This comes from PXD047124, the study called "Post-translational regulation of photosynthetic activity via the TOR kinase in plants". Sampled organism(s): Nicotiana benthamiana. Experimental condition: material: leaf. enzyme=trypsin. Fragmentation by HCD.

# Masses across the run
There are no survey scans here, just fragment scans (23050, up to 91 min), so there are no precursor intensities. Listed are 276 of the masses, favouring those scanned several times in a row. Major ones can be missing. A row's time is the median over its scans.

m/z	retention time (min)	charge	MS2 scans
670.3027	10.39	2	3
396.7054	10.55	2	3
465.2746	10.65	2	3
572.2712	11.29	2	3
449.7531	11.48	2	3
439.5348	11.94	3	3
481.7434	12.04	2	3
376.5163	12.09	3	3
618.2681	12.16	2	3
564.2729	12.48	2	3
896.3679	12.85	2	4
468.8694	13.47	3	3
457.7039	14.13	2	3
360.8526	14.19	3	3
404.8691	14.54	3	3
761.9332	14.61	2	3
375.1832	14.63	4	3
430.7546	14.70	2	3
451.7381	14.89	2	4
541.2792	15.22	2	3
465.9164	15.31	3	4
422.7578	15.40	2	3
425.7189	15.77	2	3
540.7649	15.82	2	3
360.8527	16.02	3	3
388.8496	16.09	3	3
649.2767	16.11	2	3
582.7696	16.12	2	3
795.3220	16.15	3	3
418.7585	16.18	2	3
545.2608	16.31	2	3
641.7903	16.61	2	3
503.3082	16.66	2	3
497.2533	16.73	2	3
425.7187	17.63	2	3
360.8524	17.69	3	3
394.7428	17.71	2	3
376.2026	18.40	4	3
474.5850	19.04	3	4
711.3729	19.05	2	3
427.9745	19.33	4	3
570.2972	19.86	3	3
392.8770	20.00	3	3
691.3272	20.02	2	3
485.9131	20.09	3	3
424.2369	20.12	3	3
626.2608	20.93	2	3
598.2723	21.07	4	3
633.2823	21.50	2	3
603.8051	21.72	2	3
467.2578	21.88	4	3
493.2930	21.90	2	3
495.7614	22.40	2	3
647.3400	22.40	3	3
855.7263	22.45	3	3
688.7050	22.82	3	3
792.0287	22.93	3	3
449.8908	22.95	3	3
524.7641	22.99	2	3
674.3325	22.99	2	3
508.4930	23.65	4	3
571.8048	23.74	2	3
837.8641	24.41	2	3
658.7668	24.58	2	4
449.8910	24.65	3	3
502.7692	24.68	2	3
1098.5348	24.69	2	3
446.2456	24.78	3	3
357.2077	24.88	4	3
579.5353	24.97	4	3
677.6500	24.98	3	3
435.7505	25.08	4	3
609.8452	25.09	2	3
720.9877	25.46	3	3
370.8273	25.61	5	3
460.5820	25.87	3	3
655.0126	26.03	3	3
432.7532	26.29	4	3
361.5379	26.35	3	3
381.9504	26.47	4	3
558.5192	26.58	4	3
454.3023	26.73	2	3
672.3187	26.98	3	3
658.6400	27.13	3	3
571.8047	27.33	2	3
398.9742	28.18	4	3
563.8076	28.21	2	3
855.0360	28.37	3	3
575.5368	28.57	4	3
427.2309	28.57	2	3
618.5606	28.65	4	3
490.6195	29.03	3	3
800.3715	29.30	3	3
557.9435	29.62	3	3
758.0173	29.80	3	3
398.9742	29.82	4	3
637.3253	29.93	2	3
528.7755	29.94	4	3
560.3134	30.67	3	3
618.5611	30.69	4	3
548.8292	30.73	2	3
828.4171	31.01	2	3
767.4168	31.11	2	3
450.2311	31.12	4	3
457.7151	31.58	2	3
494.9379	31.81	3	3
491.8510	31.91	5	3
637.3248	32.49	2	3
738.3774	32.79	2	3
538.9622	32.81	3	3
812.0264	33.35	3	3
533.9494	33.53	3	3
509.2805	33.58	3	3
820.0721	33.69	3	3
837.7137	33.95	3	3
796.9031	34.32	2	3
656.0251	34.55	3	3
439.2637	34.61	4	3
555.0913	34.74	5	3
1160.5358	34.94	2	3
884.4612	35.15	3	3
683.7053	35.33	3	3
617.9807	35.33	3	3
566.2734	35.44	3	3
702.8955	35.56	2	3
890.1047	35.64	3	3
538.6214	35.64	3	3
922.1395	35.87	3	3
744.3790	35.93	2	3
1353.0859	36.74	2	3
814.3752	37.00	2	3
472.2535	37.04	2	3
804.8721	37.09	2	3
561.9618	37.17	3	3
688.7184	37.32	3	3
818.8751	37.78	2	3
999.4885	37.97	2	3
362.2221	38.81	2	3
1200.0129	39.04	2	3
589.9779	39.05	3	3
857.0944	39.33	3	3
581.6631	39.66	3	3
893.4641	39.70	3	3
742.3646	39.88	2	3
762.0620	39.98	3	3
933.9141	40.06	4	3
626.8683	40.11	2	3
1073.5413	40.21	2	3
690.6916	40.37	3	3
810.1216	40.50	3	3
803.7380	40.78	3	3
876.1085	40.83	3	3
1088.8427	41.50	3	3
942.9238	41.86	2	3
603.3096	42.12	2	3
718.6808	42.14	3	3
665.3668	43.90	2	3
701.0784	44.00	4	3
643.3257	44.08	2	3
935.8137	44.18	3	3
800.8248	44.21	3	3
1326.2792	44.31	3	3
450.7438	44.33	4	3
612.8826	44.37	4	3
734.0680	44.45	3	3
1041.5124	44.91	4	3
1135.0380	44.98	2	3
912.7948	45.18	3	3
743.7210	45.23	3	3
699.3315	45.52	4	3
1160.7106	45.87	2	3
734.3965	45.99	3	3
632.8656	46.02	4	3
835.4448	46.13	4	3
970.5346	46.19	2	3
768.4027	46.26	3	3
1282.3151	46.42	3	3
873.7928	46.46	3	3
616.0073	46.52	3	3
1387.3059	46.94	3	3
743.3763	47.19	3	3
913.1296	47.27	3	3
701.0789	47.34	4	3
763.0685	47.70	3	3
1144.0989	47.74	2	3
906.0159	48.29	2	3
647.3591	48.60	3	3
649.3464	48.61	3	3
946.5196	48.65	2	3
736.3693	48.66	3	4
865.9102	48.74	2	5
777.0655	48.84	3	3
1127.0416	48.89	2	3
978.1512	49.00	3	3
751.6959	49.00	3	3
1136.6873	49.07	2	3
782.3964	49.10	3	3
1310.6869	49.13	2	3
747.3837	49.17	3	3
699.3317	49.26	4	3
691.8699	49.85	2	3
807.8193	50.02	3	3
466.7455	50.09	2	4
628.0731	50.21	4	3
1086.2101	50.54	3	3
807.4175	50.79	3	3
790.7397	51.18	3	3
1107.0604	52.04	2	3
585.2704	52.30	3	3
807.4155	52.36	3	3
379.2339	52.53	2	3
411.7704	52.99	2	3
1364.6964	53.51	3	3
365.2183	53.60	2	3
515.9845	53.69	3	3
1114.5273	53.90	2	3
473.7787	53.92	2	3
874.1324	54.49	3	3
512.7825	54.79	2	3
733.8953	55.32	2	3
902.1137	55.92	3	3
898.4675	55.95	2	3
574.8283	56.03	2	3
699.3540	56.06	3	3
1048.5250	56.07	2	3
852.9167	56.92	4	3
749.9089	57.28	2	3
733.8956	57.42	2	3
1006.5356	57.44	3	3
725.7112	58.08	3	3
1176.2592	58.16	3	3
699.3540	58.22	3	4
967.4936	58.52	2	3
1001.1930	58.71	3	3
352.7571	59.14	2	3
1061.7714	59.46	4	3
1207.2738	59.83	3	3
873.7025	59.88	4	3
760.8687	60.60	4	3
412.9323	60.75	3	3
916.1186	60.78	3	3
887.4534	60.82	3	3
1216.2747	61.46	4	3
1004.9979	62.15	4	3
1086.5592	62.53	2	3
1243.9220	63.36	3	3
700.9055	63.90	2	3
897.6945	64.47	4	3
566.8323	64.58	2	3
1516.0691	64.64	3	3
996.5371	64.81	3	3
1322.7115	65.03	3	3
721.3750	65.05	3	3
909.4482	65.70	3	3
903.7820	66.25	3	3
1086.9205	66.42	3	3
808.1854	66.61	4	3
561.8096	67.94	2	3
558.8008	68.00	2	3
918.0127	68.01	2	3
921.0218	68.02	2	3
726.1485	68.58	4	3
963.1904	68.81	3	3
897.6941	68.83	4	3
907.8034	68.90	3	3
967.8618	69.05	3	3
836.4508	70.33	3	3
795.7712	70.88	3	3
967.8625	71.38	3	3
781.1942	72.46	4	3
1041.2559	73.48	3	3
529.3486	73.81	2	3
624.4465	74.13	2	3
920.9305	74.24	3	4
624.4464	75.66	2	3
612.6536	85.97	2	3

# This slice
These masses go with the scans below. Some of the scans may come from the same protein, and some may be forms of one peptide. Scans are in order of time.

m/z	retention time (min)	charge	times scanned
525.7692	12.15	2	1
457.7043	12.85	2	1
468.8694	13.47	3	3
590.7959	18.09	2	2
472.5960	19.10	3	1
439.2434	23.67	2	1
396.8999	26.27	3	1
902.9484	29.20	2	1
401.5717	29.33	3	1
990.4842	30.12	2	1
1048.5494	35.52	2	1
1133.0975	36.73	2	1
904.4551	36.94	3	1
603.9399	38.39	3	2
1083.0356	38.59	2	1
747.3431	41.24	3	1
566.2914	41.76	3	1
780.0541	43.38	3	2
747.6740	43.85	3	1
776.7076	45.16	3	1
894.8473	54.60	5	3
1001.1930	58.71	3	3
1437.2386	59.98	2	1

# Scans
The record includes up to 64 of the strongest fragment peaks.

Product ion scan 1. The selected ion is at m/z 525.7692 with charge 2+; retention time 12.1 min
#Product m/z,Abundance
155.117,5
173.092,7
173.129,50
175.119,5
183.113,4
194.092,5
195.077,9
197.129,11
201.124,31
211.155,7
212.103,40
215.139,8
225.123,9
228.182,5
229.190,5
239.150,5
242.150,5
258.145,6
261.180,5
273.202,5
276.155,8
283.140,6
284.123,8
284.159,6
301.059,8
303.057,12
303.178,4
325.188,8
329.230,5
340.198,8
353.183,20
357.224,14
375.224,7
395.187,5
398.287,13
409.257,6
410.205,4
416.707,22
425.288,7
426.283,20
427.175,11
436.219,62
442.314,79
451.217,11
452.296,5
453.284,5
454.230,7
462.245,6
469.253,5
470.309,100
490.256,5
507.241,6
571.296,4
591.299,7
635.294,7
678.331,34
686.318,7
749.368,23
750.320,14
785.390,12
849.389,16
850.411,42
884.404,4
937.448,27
Peak labels:
a2 173.129
y8 850.411
y6 678.331
b2 201.124
y9 937.448
y7 749.368
y8-H2O++ 416.707
y2 276.155
y3 375.224
y5 591.299
b3-H2O 284.159
y2-H2O 258.145
y4 490.256
b2-H2O 183.113
Top candidate: LSTASTDVEK, very strong

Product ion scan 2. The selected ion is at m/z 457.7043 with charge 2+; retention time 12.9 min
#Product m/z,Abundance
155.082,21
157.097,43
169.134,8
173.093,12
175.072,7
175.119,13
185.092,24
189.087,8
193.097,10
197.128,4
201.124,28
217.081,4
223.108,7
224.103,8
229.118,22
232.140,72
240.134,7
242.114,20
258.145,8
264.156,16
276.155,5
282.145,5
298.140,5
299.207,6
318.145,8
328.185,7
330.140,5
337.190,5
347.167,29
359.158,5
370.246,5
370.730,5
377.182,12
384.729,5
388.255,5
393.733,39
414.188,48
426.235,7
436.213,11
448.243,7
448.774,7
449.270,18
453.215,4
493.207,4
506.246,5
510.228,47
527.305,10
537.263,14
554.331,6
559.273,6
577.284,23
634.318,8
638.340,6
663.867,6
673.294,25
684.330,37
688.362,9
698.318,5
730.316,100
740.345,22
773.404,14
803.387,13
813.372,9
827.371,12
Peak labels:
y6 730.316
y2 232.140
y7++ 414.188
y4 510.228
a2 157.097
y3 347.167
y5 673.294
b2 185.092
int PG 155.082
b3 242.114
y1 175.119
y7 827.371
b3-H2O 224.103
int PGY 318.145
y3-NH3 330.140
y4-NH3 493.207
Top candidate: SPGYYDGR, very strong

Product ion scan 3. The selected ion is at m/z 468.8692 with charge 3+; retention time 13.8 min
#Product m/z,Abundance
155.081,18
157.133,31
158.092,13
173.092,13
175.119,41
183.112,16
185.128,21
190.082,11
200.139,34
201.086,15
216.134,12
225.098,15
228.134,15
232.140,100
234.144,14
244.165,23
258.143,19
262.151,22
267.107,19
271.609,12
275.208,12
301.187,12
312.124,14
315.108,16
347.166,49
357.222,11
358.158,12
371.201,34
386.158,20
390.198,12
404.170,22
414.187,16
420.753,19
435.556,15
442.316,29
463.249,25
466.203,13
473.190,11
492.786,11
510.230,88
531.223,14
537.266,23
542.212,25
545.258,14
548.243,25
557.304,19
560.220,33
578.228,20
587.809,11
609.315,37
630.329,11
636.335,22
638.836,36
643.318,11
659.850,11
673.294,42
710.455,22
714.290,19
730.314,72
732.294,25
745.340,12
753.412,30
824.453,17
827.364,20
Relative to scan 2, the neutral mass is about 490.19 Da heavier. Shared peaks include that scan's y1, y2, y3, y4, y5, y6, y7 and y7++.
Peak labels:
y2 232.140
y4 510.230
y6 730.314
y3 347.166
y5 673.294
y1 175.119
b5-H2O 560.220
b3 404.170
b5 578.228
b3-H2O 386.158
y7 827.364
b7-H2O 714.290
b2 267.107
int PG 155.081
y7++ 414.187
int HS 225.098
y1-NH3 158.092
b4-H2O 473.190
Top candidate: EHHSSPGYYDGR, very strong

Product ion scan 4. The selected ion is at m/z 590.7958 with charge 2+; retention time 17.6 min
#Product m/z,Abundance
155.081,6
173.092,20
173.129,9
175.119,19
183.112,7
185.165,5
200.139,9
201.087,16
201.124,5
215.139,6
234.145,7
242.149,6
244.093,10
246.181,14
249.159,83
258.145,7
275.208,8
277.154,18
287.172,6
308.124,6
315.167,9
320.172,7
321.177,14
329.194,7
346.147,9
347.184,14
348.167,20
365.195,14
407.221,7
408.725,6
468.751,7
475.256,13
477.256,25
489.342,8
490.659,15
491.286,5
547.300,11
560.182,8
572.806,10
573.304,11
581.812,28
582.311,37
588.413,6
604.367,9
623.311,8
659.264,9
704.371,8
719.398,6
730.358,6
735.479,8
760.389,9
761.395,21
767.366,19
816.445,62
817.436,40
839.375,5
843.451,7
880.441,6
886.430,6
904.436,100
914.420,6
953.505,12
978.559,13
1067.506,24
Peak labels:
y9 904.436
a2 249.159
y10 1067.506
b2 277.154
y2 246.181
y4 475.256
b6-H2O 573.304
y7 760.389
int SGGI 315.167
int YSG 308.124
y9-H2O 886.430
Top candidate: IYSGGIDNDVK, very strong

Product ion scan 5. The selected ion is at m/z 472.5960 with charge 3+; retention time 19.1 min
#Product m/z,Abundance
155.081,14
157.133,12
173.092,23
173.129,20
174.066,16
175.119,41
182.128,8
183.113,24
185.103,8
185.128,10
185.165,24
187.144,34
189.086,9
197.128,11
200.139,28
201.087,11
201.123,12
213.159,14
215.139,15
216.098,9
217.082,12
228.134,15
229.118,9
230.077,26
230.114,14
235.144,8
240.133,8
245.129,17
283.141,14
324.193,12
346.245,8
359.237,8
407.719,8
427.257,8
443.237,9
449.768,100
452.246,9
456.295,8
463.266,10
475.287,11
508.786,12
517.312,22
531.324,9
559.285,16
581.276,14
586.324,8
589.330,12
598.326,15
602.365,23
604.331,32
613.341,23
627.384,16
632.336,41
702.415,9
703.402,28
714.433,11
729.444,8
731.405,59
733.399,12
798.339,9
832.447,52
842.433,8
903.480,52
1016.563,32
Peak labels:
y8 903.480
y7 832.447
y9 1016.563
y5 604.331
y6 703.402
y11-H2O++ 613.341
b2 173.092
b2-H2O 155.081
b3-H2O 283.141
y9++ 508.786
y4 475.287
y8++ 452.246
y8-H2O++ 443.237
y5-H2O 586.324
y3 346.245
y7-H2O++ 407.719
Top candidate: ATQVLAEVEEAKK, very strong

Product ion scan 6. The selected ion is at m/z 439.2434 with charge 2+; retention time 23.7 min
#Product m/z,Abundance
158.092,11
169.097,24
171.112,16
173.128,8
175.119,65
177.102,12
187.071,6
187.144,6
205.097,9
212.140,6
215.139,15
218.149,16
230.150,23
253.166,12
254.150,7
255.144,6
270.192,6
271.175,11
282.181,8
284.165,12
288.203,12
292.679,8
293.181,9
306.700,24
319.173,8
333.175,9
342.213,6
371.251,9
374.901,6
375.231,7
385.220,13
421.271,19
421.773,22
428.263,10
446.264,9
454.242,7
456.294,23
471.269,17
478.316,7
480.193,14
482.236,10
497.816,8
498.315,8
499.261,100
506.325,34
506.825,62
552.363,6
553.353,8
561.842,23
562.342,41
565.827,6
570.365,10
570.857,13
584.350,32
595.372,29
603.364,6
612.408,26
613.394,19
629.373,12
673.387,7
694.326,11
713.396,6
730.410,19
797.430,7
Peak labels:
y7 730.410
y2 218.149
a2 177.102
y3 333.175
b2 205.097
y4 446.264
y6 673.387
Top candidate: FGNLLDAK, strong

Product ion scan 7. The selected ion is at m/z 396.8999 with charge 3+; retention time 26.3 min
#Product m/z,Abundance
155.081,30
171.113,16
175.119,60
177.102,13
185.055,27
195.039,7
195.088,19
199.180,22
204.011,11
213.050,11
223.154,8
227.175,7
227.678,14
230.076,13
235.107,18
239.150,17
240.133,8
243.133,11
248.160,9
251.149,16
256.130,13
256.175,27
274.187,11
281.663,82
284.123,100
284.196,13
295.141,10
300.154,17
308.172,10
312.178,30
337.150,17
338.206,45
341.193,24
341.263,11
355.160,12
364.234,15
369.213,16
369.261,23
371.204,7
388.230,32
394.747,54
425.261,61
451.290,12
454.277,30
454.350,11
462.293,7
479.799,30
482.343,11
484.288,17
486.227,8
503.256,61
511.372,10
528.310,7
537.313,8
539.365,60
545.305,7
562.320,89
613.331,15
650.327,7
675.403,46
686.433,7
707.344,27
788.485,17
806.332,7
Peak labels:
y4 503.256
y1 175.119
b5 539.365
y3 388.230
y6 707.344
b2 256.175
b3 369.261
b2-NH3 239.150
int IIG 284.196
b4 482.343
a3 341.263
y2 274.187
a4 454.350
a5 511.372
y4-NH3 486.227
b6 686.433
y5 650.327
y9++ 545.305
y3-NH3 371.204
Top candidate: VRIIGFDNVR, very strong

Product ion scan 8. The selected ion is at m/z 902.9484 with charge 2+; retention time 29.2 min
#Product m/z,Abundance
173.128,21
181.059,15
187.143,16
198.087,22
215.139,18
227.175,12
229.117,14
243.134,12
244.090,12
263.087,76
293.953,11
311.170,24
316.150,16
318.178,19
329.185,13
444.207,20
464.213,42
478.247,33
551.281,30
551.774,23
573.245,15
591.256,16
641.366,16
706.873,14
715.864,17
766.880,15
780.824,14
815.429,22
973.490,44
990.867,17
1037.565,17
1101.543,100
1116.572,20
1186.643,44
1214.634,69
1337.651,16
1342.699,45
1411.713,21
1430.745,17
Peak labels:
b10 1101.543
y2 263.087
b11 1214.634
b12 1342.699
b9 973.490
a11 1186.643
b9-H2O++ 478.247
b10++ 551.281
b7 815.429
b13-H2O 1411.713
int QSID 444.207
int LE-CO 215.139
b5 641.366
int SID 316.150
y5 591.256
y5-H2O 573.245
int ID 229.117
int LE 243.134
Top candidate: RLELESSSAQIQSIDE, strong

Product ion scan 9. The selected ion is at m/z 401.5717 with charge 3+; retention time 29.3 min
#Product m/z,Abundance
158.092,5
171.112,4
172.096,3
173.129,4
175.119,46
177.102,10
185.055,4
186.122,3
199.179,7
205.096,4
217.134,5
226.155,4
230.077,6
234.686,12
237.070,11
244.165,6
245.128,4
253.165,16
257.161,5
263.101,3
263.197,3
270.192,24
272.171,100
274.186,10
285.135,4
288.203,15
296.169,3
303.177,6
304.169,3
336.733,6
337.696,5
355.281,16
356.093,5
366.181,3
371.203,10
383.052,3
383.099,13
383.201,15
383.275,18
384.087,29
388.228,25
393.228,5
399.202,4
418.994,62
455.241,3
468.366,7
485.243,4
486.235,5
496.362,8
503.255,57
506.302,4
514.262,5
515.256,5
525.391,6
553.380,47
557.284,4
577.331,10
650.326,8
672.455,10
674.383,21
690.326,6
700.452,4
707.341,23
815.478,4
Peak labels:
y4 503.255
b5 553.380
y1 175.119
y3 388.228
b2 270.192
y6 707.341
b3 383.275
b2-NH3 253.165
a3 355.281
a6 672.455
y2 274.186
y3-NH3 371.203
int GF-CO 177.102
y5 650.326
b4 496.362
a4 468.366
int DN 230.077
y6-NH3 690.326
y2-NH3 257.161
y1-NH3 158.092
y4-NH3 486.235
b6 700.452
b7 815.478
y4-H2O 485.243
int GF 205.096
int IG 171.112
int FD 263.101
Top candidate: IRIIGFDNVR, very strong

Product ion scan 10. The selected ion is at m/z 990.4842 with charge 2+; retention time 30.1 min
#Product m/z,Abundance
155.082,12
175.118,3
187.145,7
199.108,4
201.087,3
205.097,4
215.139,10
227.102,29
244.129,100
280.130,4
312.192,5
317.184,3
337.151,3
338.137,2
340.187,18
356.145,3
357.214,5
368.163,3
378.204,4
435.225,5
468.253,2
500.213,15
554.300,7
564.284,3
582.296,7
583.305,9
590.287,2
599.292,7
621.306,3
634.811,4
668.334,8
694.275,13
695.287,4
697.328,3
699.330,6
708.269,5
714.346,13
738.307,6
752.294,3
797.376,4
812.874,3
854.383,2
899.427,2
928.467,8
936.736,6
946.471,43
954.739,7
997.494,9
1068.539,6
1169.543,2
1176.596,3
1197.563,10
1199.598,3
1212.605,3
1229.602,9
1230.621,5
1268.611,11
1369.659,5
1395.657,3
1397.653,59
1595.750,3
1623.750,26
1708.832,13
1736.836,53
Peak labels:
y3 244.129
b13 1397.653
b16 1736.836
int EP 227.102
b15 1623.750
int PEI 340.187
a16 1708.832
int PG 155.082
b12 1268.611
b11 1197.563
y6 583.305
b9 997.494
b6 668.334
b11++ 599.292
b10 1068.539
b13++ 699.330
y4 357.214
a13 1369.659
int EP-CO 199.108
b12++ 634.811
b7 797.376
int AE 201.087
y16 1595.750
int EPE 356.145
int EPE-H2O 338.137
b11-H2O++ 590.287
y5-H2O 468.253
Top candidate: LDRPADETVAEAEPEIPGA, very strong

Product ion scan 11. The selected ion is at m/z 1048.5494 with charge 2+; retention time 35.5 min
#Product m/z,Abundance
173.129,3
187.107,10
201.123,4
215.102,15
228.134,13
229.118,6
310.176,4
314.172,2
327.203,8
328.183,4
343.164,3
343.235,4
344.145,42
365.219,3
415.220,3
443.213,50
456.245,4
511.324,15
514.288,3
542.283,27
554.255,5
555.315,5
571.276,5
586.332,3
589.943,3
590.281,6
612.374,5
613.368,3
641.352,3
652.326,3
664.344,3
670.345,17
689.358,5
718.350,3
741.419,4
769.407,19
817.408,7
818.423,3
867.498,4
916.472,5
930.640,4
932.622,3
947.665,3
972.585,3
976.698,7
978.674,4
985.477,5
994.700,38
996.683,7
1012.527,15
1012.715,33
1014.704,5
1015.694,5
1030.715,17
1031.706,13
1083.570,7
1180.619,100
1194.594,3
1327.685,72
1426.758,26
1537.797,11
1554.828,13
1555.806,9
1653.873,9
Peak labels:
y12 1180.619
y13 1327.685
b4 443.213
b3 344.145
b5 542.283
y14 1426.758
b7 769.407
b6 670.345
y5 511.324
y10 1012.527
b2 215.102
int VQ 228.134
y15 1554.828
y15-NH3 1537.797
a2 187.107
y16 1653.873
int VVQ 327.203
y11 1083.570
int VE 229.118
b8 916.472
y6 612.374
y7 741.419
y3 343.235
int VE-CO 201.123
int VEV-H2O 310.176
int VEV 328.183
int EVVQ 456.245
y13++ 664.344
a4 415.220
a5 514.288
b6-H2O 652.326
int PAPV 365.219
Top candidate: DVEVVQVFPAPSSETPAPVK, moderate

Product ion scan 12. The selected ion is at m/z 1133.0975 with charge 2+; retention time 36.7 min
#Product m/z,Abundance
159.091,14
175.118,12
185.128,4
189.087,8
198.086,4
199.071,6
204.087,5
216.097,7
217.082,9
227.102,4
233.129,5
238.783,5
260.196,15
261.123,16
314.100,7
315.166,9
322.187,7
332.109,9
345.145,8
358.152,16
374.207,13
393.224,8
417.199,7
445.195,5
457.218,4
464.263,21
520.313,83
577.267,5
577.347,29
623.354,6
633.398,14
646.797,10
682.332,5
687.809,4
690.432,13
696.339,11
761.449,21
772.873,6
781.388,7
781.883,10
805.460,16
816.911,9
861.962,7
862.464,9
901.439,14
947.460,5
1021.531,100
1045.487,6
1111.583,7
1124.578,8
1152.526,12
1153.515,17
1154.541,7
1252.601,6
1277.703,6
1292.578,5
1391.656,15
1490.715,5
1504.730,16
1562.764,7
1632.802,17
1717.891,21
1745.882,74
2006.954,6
Peak labels:
y4 520.313
b16 1745.882
a16 1717.891
y7 761.449
b15 1632.802
b13 1504.730
b12 1391.656
y2 260.196
b8 901.439
y5 633.398
int LPY 374.207
b12++ 696.339
b11++ 646.797
b14++ 13C 781.883
y15++ 13C 862.464
b15++ 816.911
parent-NH3++ 1124.578
b14++ 781.388
y15++ 861.962
b14-NH3++ 772.873
b11 1292.578
b12-NH3++ 687.809
Top candidate: TVQVDRSDYNNVIGALPYLK, strong

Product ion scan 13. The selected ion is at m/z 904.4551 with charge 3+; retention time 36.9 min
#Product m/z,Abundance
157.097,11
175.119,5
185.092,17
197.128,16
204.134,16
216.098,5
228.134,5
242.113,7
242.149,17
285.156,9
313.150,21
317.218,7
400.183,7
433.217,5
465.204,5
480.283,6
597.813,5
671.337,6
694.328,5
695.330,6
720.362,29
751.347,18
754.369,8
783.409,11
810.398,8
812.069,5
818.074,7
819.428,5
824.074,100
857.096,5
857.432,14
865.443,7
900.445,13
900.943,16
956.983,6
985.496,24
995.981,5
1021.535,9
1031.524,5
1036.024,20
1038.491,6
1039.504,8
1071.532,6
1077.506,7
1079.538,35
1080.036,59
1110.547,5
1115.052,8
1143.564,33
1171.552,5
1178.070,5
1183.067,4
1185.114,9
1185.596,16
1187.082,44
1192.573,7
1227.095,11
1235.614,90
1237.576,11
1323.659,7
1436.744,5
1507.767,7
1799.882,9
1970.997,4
Peak labels:
y24+++ 824.074
y24++ 1235.614
y20++ 13C 1080.036
y23++ 1187.082
y20++ 1079.538
y22++ 1143.564
y18++ 985.496
int PSGA 313.150
y19++ 1036.024
b3 242.149
int PS 185.092
y16++ 13C 900.943
y2 204.134
int VP 197.128
y25+++ 13C 857.432
y16++ 900.445
y24-NH3++ 1227.095
int PS-CO 157.097
y16 1799.882
y21++ 1115.052
y8 810.398
y14 1507.767
int PSG 242.113
y3 317.218
int PSGAS 400.183
y12 1323.659
y4 480.283
y17++ 956.983
y25+++ 857.096
y23-H2O++ 1178.070
y13 1436.744
int SGA 216.098
y11++ 597.813
Top candidate: AAVPSGASTGIYEALELRDGGSEYLGK, very strong

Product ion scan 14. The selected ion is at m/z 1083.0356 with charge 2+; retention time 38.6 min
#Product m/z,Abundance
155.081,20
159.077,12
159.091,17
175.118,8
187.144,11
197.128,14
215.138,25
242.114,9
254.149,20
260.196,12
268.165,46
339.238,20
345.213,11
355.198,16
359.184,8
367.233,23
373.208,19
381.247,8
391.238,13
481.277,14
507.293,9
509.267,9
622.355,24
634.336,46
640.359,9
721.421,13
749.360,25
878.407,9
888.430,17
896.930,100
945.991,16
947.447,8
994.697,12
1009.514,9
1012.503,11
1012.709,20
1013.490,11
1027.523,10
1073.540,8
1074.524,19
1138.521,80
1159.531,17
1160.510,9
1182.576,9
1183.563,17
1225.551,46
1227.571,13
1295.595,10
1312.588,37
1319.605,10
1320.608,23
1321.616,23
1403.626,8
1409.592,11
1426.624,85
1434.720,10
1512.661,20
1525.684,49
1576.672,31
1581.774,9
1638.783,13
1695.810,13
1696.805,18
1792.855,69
Peak labels:
y16++ 896.930
y12 1426.624
y9 1138.521
y16 1792.855
y13 1525.684
int PGL 268.165
y10 1225.551
y5 634.336
y11 1312.588
y6 749.360
b2 215.138
b7-H2O 622.355
int PGLV 367.233
b3-H2O 254.149
int PG 155.081
parent-NH3++ 1074.524
b4 373.208
y15 13C 1696.805
y16-NH3++ 888.430
imm(W) 159.091
b4-H2O 355.198
b2-H2O 197.128
int PGLVN 481.277
y14 1638.783
b8-H2O 721.421
y3 391.238
y15 1695.810
int TG 159.077
y2 260.196
a4 345.213
a2 187.144
y12-NH3 1409.592
b6-H2O 509.267
b7 640.359
y7 878.407
y17++ 947.447
Top candidate: LTGTPGLVNSSPYEDGWMIK, moderate

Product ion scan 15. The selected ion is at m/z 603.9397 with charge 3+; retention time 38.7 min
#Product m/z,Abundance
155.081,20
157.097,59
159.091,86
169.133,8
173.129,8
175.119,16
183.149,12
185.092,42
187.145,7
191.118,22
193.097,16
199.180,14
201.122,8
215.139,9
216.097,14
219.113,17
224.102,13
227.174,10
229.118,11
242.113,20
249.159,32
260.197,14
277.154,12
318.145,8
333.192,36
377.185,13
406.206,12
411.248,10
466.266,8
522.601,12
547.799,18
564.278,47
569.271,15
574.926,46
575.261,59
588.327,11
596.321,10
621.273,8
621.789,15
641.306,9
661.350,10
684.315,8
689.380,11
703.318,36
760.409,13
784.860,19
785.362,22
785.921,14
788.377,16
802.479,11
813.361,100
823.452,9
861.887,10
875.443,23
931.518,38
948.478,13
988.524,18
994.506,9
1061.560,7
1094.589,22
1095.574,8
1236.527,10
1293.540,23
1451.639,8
Against scan 2, this peptide measures about 895.40 Da heavier. The peaks in common include scan 2's b2 and b3. Moved by the same mass, divided by the ion's charge: that scan's y7++ to 861.887 (y13++ here).
Peak labels:
y12++ 813.361
imm(W) 159.091
y13+++ 13C 575.261
a2 157.097
y8++ 564.278
y13+++ 574.926
b2 185.092
y2 333.192
y10++ 703.318
y11++ 13C 785.362
b3 242.113
y11++ 784.860
y9++ 621.789
b3-H2O 224.102
y13++ 861.887
int PGY 318.145
Top candidate: SPGYYDGRYWTMWK, very strong

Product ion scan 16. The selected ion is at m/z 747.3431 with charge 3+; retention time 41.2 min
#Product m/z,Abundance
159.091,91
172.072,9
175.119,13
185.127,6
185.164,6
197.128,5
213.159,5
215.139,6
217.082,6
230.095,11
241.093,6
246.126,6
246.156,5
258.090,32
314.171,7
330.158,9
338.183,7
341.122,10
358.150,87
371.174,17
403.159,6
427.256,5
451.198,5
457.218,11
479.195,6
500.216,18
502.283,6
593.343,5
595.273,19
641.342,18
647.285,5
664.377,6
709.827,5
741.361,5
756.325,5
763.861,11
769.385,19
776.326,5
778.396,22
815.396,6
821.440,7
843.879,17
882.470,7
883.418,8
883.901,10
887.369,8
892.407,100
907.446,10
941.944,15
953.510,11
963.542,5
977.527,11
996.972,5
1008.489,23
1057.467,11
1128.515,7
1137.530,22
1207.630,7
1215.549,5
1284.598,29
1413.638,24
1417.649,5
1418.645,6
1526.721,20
Peak labels:
y14++ 892.407
imm(W) 159.091
b3 358.150
int PC(+57.02) 258.090
y10 1284.598
y11 1413.638
y8 1008.489
y9 1137.530
y6 778.396
y12 1526.721
y5 641.342
int PC(+57.02)LE 500.216
y13++ 843.879
int PC(+57.02)L 371.174
y15++ 941.944
y1 175.119
b4 457.218
y12++ 763.861
int PC(+57.02)-CO 230.095
b3-NH3 341.122
y14-NH3++ 883.901
y7 907.446
a3 330.158
b2 172.072
y2 338.183
int PC(+57.02)LEF 647.285
int PC(+57.02)LEFE 776.326
int VP 197.128
Top candidate: NGWVPC(+57.02)LEFETEHGFVYR, very strong
Likely co-fragmented peptide: QFGYIVLTTSAGIMDHEEAR (3+), giving y2 246.156, y6 756.325, y7 887.369, y9 1057.467, y10 1128.515

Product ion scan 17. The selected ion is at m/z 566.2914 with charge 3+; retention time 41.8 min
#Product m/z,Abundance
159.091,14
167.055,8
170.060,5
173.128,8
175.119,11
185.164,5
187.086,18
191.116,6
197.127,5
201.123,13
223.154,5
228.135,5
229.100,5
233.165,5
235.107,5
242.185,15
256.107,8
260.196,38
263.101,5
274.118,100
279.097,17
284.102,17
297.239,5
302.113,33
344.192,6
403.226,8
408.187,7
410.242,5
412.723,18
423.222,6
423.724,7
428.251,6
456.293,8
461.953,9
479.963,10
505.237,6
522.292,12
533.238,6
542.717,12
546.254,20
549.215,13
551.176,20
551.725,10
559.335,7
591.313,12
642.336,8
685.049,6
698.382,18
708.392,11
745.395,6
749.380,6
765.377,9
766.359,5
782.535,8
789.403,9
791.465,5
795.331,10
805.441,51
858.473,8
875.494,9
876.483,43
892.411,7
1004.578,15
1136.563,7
Peak labels:
a2 274.118
y7 805.441
y8 876.483
y2 260.196
b2 302.113
int PSVFD 546.254
y12++ 698.382
b2-H2O 284.102
int YD 279.097
y2-H2O 242.185
y9 1004.578
imm(W) 159.091
y4 522.292
y6 708.392
y8-H2O 858.473
y7++ 403.226
y10++ 559.335
int DIKA 428.251
int FD-CO 235.107
int FD 263.101
Top candidate: DWYDIKAPSVFDIK, very strong

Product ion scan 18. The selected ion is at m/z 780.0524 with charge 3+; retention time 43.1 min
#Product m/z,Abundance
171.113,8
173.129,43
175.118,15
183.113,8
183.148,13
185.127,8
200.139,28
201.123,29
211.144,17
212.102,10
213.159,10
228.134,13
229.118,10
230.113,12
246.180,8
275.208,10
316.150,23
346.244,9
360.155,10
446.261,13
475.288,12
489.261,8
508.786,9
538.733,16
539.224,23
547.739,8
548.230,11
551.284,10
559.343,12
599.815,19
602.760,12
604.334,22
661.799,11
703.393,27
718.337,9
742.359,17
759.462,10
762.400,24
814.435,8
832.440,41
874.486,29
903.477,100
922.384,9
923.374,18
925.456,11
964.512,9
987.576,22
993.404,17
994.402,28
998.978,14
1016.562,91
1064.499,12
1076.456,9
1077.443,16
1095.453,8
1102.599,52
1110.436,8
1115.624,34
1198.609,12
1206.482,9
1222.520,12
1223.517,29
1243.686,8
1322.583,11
Peak labels: no ion series assigned
Top candidate: no confident match

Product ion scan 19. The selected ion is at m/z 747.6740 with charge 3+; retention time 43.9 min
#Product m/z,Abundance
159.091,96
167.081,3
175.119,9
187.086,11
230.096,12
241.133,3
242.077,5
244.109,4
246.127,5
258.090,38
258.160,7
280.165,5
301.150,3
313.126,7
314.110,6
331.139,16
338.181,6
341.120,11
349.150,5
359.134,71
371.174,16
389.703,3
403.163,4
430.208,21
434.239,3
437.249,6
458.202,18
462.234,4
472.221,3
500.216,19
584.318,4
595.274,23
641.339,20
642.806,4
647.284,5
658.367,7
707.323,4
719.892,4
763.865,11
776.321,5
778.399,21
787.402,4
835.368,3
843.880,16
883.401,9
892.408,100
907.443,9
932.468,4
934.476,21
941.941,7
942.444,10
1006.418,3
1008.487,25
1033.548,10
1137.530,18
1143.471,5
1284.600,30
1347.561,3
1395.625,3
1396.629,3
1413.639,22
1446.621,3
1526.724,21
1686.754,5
Against scan 16, this peptide measures about 0.99 Da heavier. Shared peaks include that scan's y9, y10, y11, y12, y12++, y13++, y14++ and y15++. Shifted by that mass: scan 16's b3 to 359.134, b4 to 458.202.
Peak labels:
y14++ 892.408
imm(W) 159.091
b3 359.134
int PC(+57.02) 258.090
y10 1284.600
y8 1008.487
y11 1413.639
a4 430.208
y12 1526.724
y6 778.399
y5 641.339
int PC(+57.02)LE 500.216
y9 1137.530
b4 458.202
y13++ 843.880
int PC(+57.02)L 371.174
a3 331.139
int PC(+57.02)-CO 230.096
b3-H2O 341.120
y12++ 763.865
y15++ 13C 942.444
y7 907.443
y1 175.119
y14-H2O++ 883.401
y15++ 941.941
y2 338.181
y3 437.249
y13 1686.754
int PC(+57.02)LEF 647.284
y11++ 707.323
y4 584.318
y10++ 642.806
int C(+57.02)LE 403.163
int GW 244.109
y13-NH3++ 835.368
y6++ 389.703
y11-H2O 13C 1396.629
y11-H2O 1395.625
Top candidate: N(+0.98)GWVPC(+57.02)LEFETEHGFVYR, strong

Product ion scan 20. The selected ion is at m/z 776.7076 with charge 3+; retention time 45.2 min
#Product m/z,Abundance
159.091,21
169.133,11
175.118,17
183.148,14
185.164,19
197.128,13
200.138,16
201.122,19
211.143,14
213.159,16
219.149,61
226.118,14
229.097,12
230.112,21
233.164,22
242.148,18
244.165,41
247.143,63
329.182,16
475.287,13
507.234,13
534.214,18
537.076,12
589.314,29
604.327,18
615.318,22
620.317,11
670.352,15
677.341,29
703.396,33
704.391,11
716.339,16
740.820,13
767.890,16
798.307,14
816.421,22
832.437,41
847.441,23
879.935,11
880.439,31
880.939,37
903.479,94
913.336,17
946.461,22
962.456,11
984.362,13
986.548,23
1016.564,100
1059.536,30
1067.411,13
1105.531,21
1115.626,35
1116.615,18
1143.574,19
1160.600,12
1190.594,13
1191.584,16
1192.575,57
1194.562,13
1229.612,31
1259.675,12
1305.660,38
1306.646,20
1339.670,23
Relative to scan 5, the neutral mass is about 912.33 Da heavier. Shared peaks include that scan's y4, y5, y6, y7, y8 and y9.
Peak labels:
y9 1016.564
y8 903.479
y7 832.437
y10 1115.626
y6 703.396
y15++ 816.421
y5 604.327
b8 913.336
int TQV 329.182
b2 211.143
a2 183.148
b7 798.307
y4 475.287
b10-H2O 1067.411
b9 984.362
Top candidate: LPMFGC(+47.98)TDATQVLAEVEEAKK, strong

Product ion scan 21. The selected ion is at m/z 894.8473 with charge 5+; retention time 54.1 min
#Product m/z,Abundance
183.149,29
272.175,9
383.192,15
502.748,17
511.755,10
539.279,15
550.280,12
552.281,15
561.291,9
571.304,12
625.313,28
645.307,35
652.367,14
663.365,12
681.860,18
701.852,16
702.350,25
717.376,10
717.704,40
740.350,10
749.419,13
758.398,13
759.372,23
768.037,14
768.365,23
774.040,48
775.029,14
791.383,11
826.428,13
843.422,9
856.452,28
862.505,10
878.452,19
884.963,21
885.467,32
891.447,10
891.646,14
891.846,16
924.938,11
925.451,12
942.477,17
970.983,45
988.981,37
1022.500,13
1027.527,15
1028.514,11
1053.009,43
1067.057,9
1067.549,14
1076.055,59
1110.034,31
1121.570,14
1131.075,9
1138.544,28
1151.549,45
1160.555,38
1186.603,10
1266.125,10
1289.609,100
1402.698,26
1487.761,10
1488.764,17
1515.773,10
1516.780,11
Peak labels: no ion series assigned
Top candidate: no reliable match

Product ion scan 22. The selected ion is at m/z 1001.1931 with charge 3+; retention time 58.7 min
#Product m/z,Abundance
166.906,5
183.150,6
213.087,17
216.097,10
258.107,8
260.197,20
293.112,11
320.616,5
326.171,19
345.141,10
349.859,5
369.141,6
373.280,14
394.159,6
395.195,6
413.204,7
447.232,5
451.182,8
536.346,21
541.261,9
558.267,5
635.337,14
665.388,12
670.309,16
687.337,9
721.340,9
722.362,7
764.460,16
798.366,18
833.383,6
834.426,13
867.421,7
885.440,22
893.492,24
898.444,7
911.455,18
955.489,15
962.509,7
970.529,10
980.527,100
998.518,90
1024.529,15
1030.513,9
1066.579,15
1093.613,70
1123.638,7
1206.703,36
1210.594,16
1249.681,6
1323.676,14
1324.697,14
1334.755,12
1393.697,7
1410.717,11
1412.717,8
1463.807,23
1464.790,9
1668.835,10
Peak labels:
y8 980.527
b8 998.518
y9 1093.613
y10 1206.703
y7 893.492
y12 1463.807
b7 885.440
y4 536.346
y2 260.197
int LPD 326.171
int PD 213.087
y6 764.460
int PDLSQE 670.309
b10 1210.594
b11 1323.676
y3 373.280
b5 635.337
b14++ 834.426
y11 1334.755
y5 665.388
int YE 293.112
b12 1410.717
int SQE 345.141
a8 970.529
int SQ 216.097
int PDLSQ 541.261
int QE 258.107
y8-H2O 962.509
b12-NH3 1393.697
b6 722.362
b15++ 898.444
b7-H2O 867.421
int PDLS 413.204
int YET 394.159
Top candidate: KYETLSYLPDLSQEQLLSEVEYLLK, very strong

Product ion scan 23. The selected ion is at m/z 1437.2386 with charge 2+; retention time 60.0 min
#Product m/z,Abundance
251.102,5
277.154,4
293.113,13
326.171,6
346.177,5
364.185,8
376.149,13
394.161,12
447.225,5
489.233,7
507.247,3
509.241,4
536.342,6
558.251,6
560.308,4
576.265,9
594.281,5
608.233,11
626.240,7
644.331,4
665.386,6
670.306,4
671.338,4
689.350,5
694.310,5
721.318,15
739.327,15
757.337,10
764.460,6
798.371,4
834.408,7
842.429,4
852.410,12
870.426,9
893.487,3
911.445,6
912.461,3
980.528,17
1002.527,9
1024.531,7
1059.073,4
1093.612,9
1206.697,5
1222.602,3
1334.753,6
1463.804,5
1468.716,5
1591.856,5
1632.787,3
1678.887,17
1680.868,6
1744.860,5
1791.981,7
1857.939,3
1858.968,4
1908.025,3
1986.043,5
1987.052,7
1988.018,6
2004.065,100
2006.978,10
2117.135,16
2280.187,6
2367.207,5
Compared with scan 22, the neutral mass is about 128.09 Da lighter. Recurring here: scan 22's y5, y6, y7, y8, y9, y10, y11 and y12. Shifted by that mass: that scan's b5 to 507.247 (b4 here), b6 to 594.281 (b5 here), b7 to 757.337 (b6 here), b8 to 870.426 (b7 here).
Peak labels:
y17 2004.065
y8 980.528
y14 1678.887
y18 2117.135
b6-H2O 739.327
b2 293.113
b3-H2O 376.149
b3 394.161
b7-H2O 852.410
b6 757.337
y9 1093.612
b5-H2O 576.265
y17++ 1002.527
b7 870.426
int LSY 364.185
y15 1791.981
b4-H2O 489.233
y17-NH3 1987.052
y5 665.386
y4 536.342
int LPD 326.171
y19 2280.187
y6 764.460
y11 1334.753
int SY 251.102
y20 2367.207
y13 1591.856
int LSY-H2O 346.177
y10 1206.697
y17-H2O 1986.043
y12 1463.804
b5 594.281
y18++ 1059.073
a7 842.429
int YL 277.154
int PDLSQE 670.306
y7 893.487
b4 507.247
Top candidate: YETLSYLPDLSQEQLLSEVEYLLK, very strong

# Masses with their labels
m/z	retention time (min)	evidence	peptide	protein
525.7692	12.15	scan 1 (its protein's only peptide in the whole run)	LSTASTDVEK	ATP synthase subunit delta', mitochondrial (A0A1U7VA76) (rests on one peptide)
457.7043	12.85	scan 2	SPGYYDGR	RBCS1 (or a close relative)
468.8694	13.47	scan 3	EHHSSPGYYDGR	a variant or close relative of RBCS1
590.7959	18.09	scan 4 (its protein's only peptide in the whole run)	IYSGGIDNDVK	U5 small nuclear ribonucleoprotein 40 kDa protein (A0A1U7XT98) (rests on one peptide)
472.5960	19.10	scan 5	ATQVLAEVEEAKK	RBCS1 (or a close relative)
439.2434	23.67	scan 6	FGNLLDAK	a variant or close relative of Glycine-rich RNA-binding protein-like (Q42412)
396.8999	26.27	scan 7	VRIIGFDNVR	a variant or close relative of RBCS1
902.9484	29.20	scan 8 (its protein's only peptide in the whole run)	RLELESSSAQIQSIDE	Uncharacterized protein LOC104237411 (A0A1U7XCS0) (rests on one peptide)
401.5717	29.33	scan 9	IRIIGFDNVR	RBCS1 (or a close relative)
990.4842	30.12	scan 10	LDRPADETVAEAEPEIPGA	cyc07
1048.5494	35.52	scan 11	DVEVVQVFPAPSSETPAPVK (uncertain)	-
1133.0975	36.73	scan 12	TVQVDRSDYNNVIGALPYLK	50S ribosomal protein L35 (A0A1U7YMV5)
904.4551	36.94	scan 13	AAVPSGASTGIYEALELRDGGSEYLGK	phosphopyruvate hydratase (A0A1U7VQN7)
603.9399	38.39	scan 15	SPGYYDGRYWTMWK	RBCS1 (or a close relative)
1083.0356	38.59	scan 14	LTGTPGLVNSSPYEDGWMIK (uncertain)	-
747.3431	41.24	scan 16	NGWVPC(+57.02)LEFETEHGFVYR	RBCS1 (or a close relative)
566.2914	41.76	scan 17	DWYDIKAPSVFDIK	cyc07
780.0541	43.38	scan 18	unassigned	-
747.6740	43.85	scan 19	N(+0.98)GWVPC(+57.02)LEFETEHGFVYR	RBCS1 (or a close relative)
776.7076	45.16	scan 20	LPMFGC(+47.98)TDATQVLAEVEEAKK	RBCS1 (or a close relative)
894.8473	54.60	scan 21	unassigned	-
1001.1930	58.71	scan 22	KYETLSYLPDLSQEQLLSEVEYLLK	RBCS1
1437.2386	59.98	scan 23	YETLSYLPDLSQEQLLSEVEYLLK	RBCS1

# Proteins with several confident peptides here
- Scans 2, 3, 5, 7, 9, 15, 16, 19, 20, 22 and 23: 10 peptides of Ribulose bisphosphate carboxylase small subunit, chloroplastic 1 (RBCS1, P69250, Nicotiana sylvestris) or of its close relatives.
- Scans 10 and 17: 2 peptides of Small ribosomal subunit protein eS1 (cyc07, Q285L8, Nicotiana tabacum). These scans cover residues 28-41 and 243-261 of its 261 residues.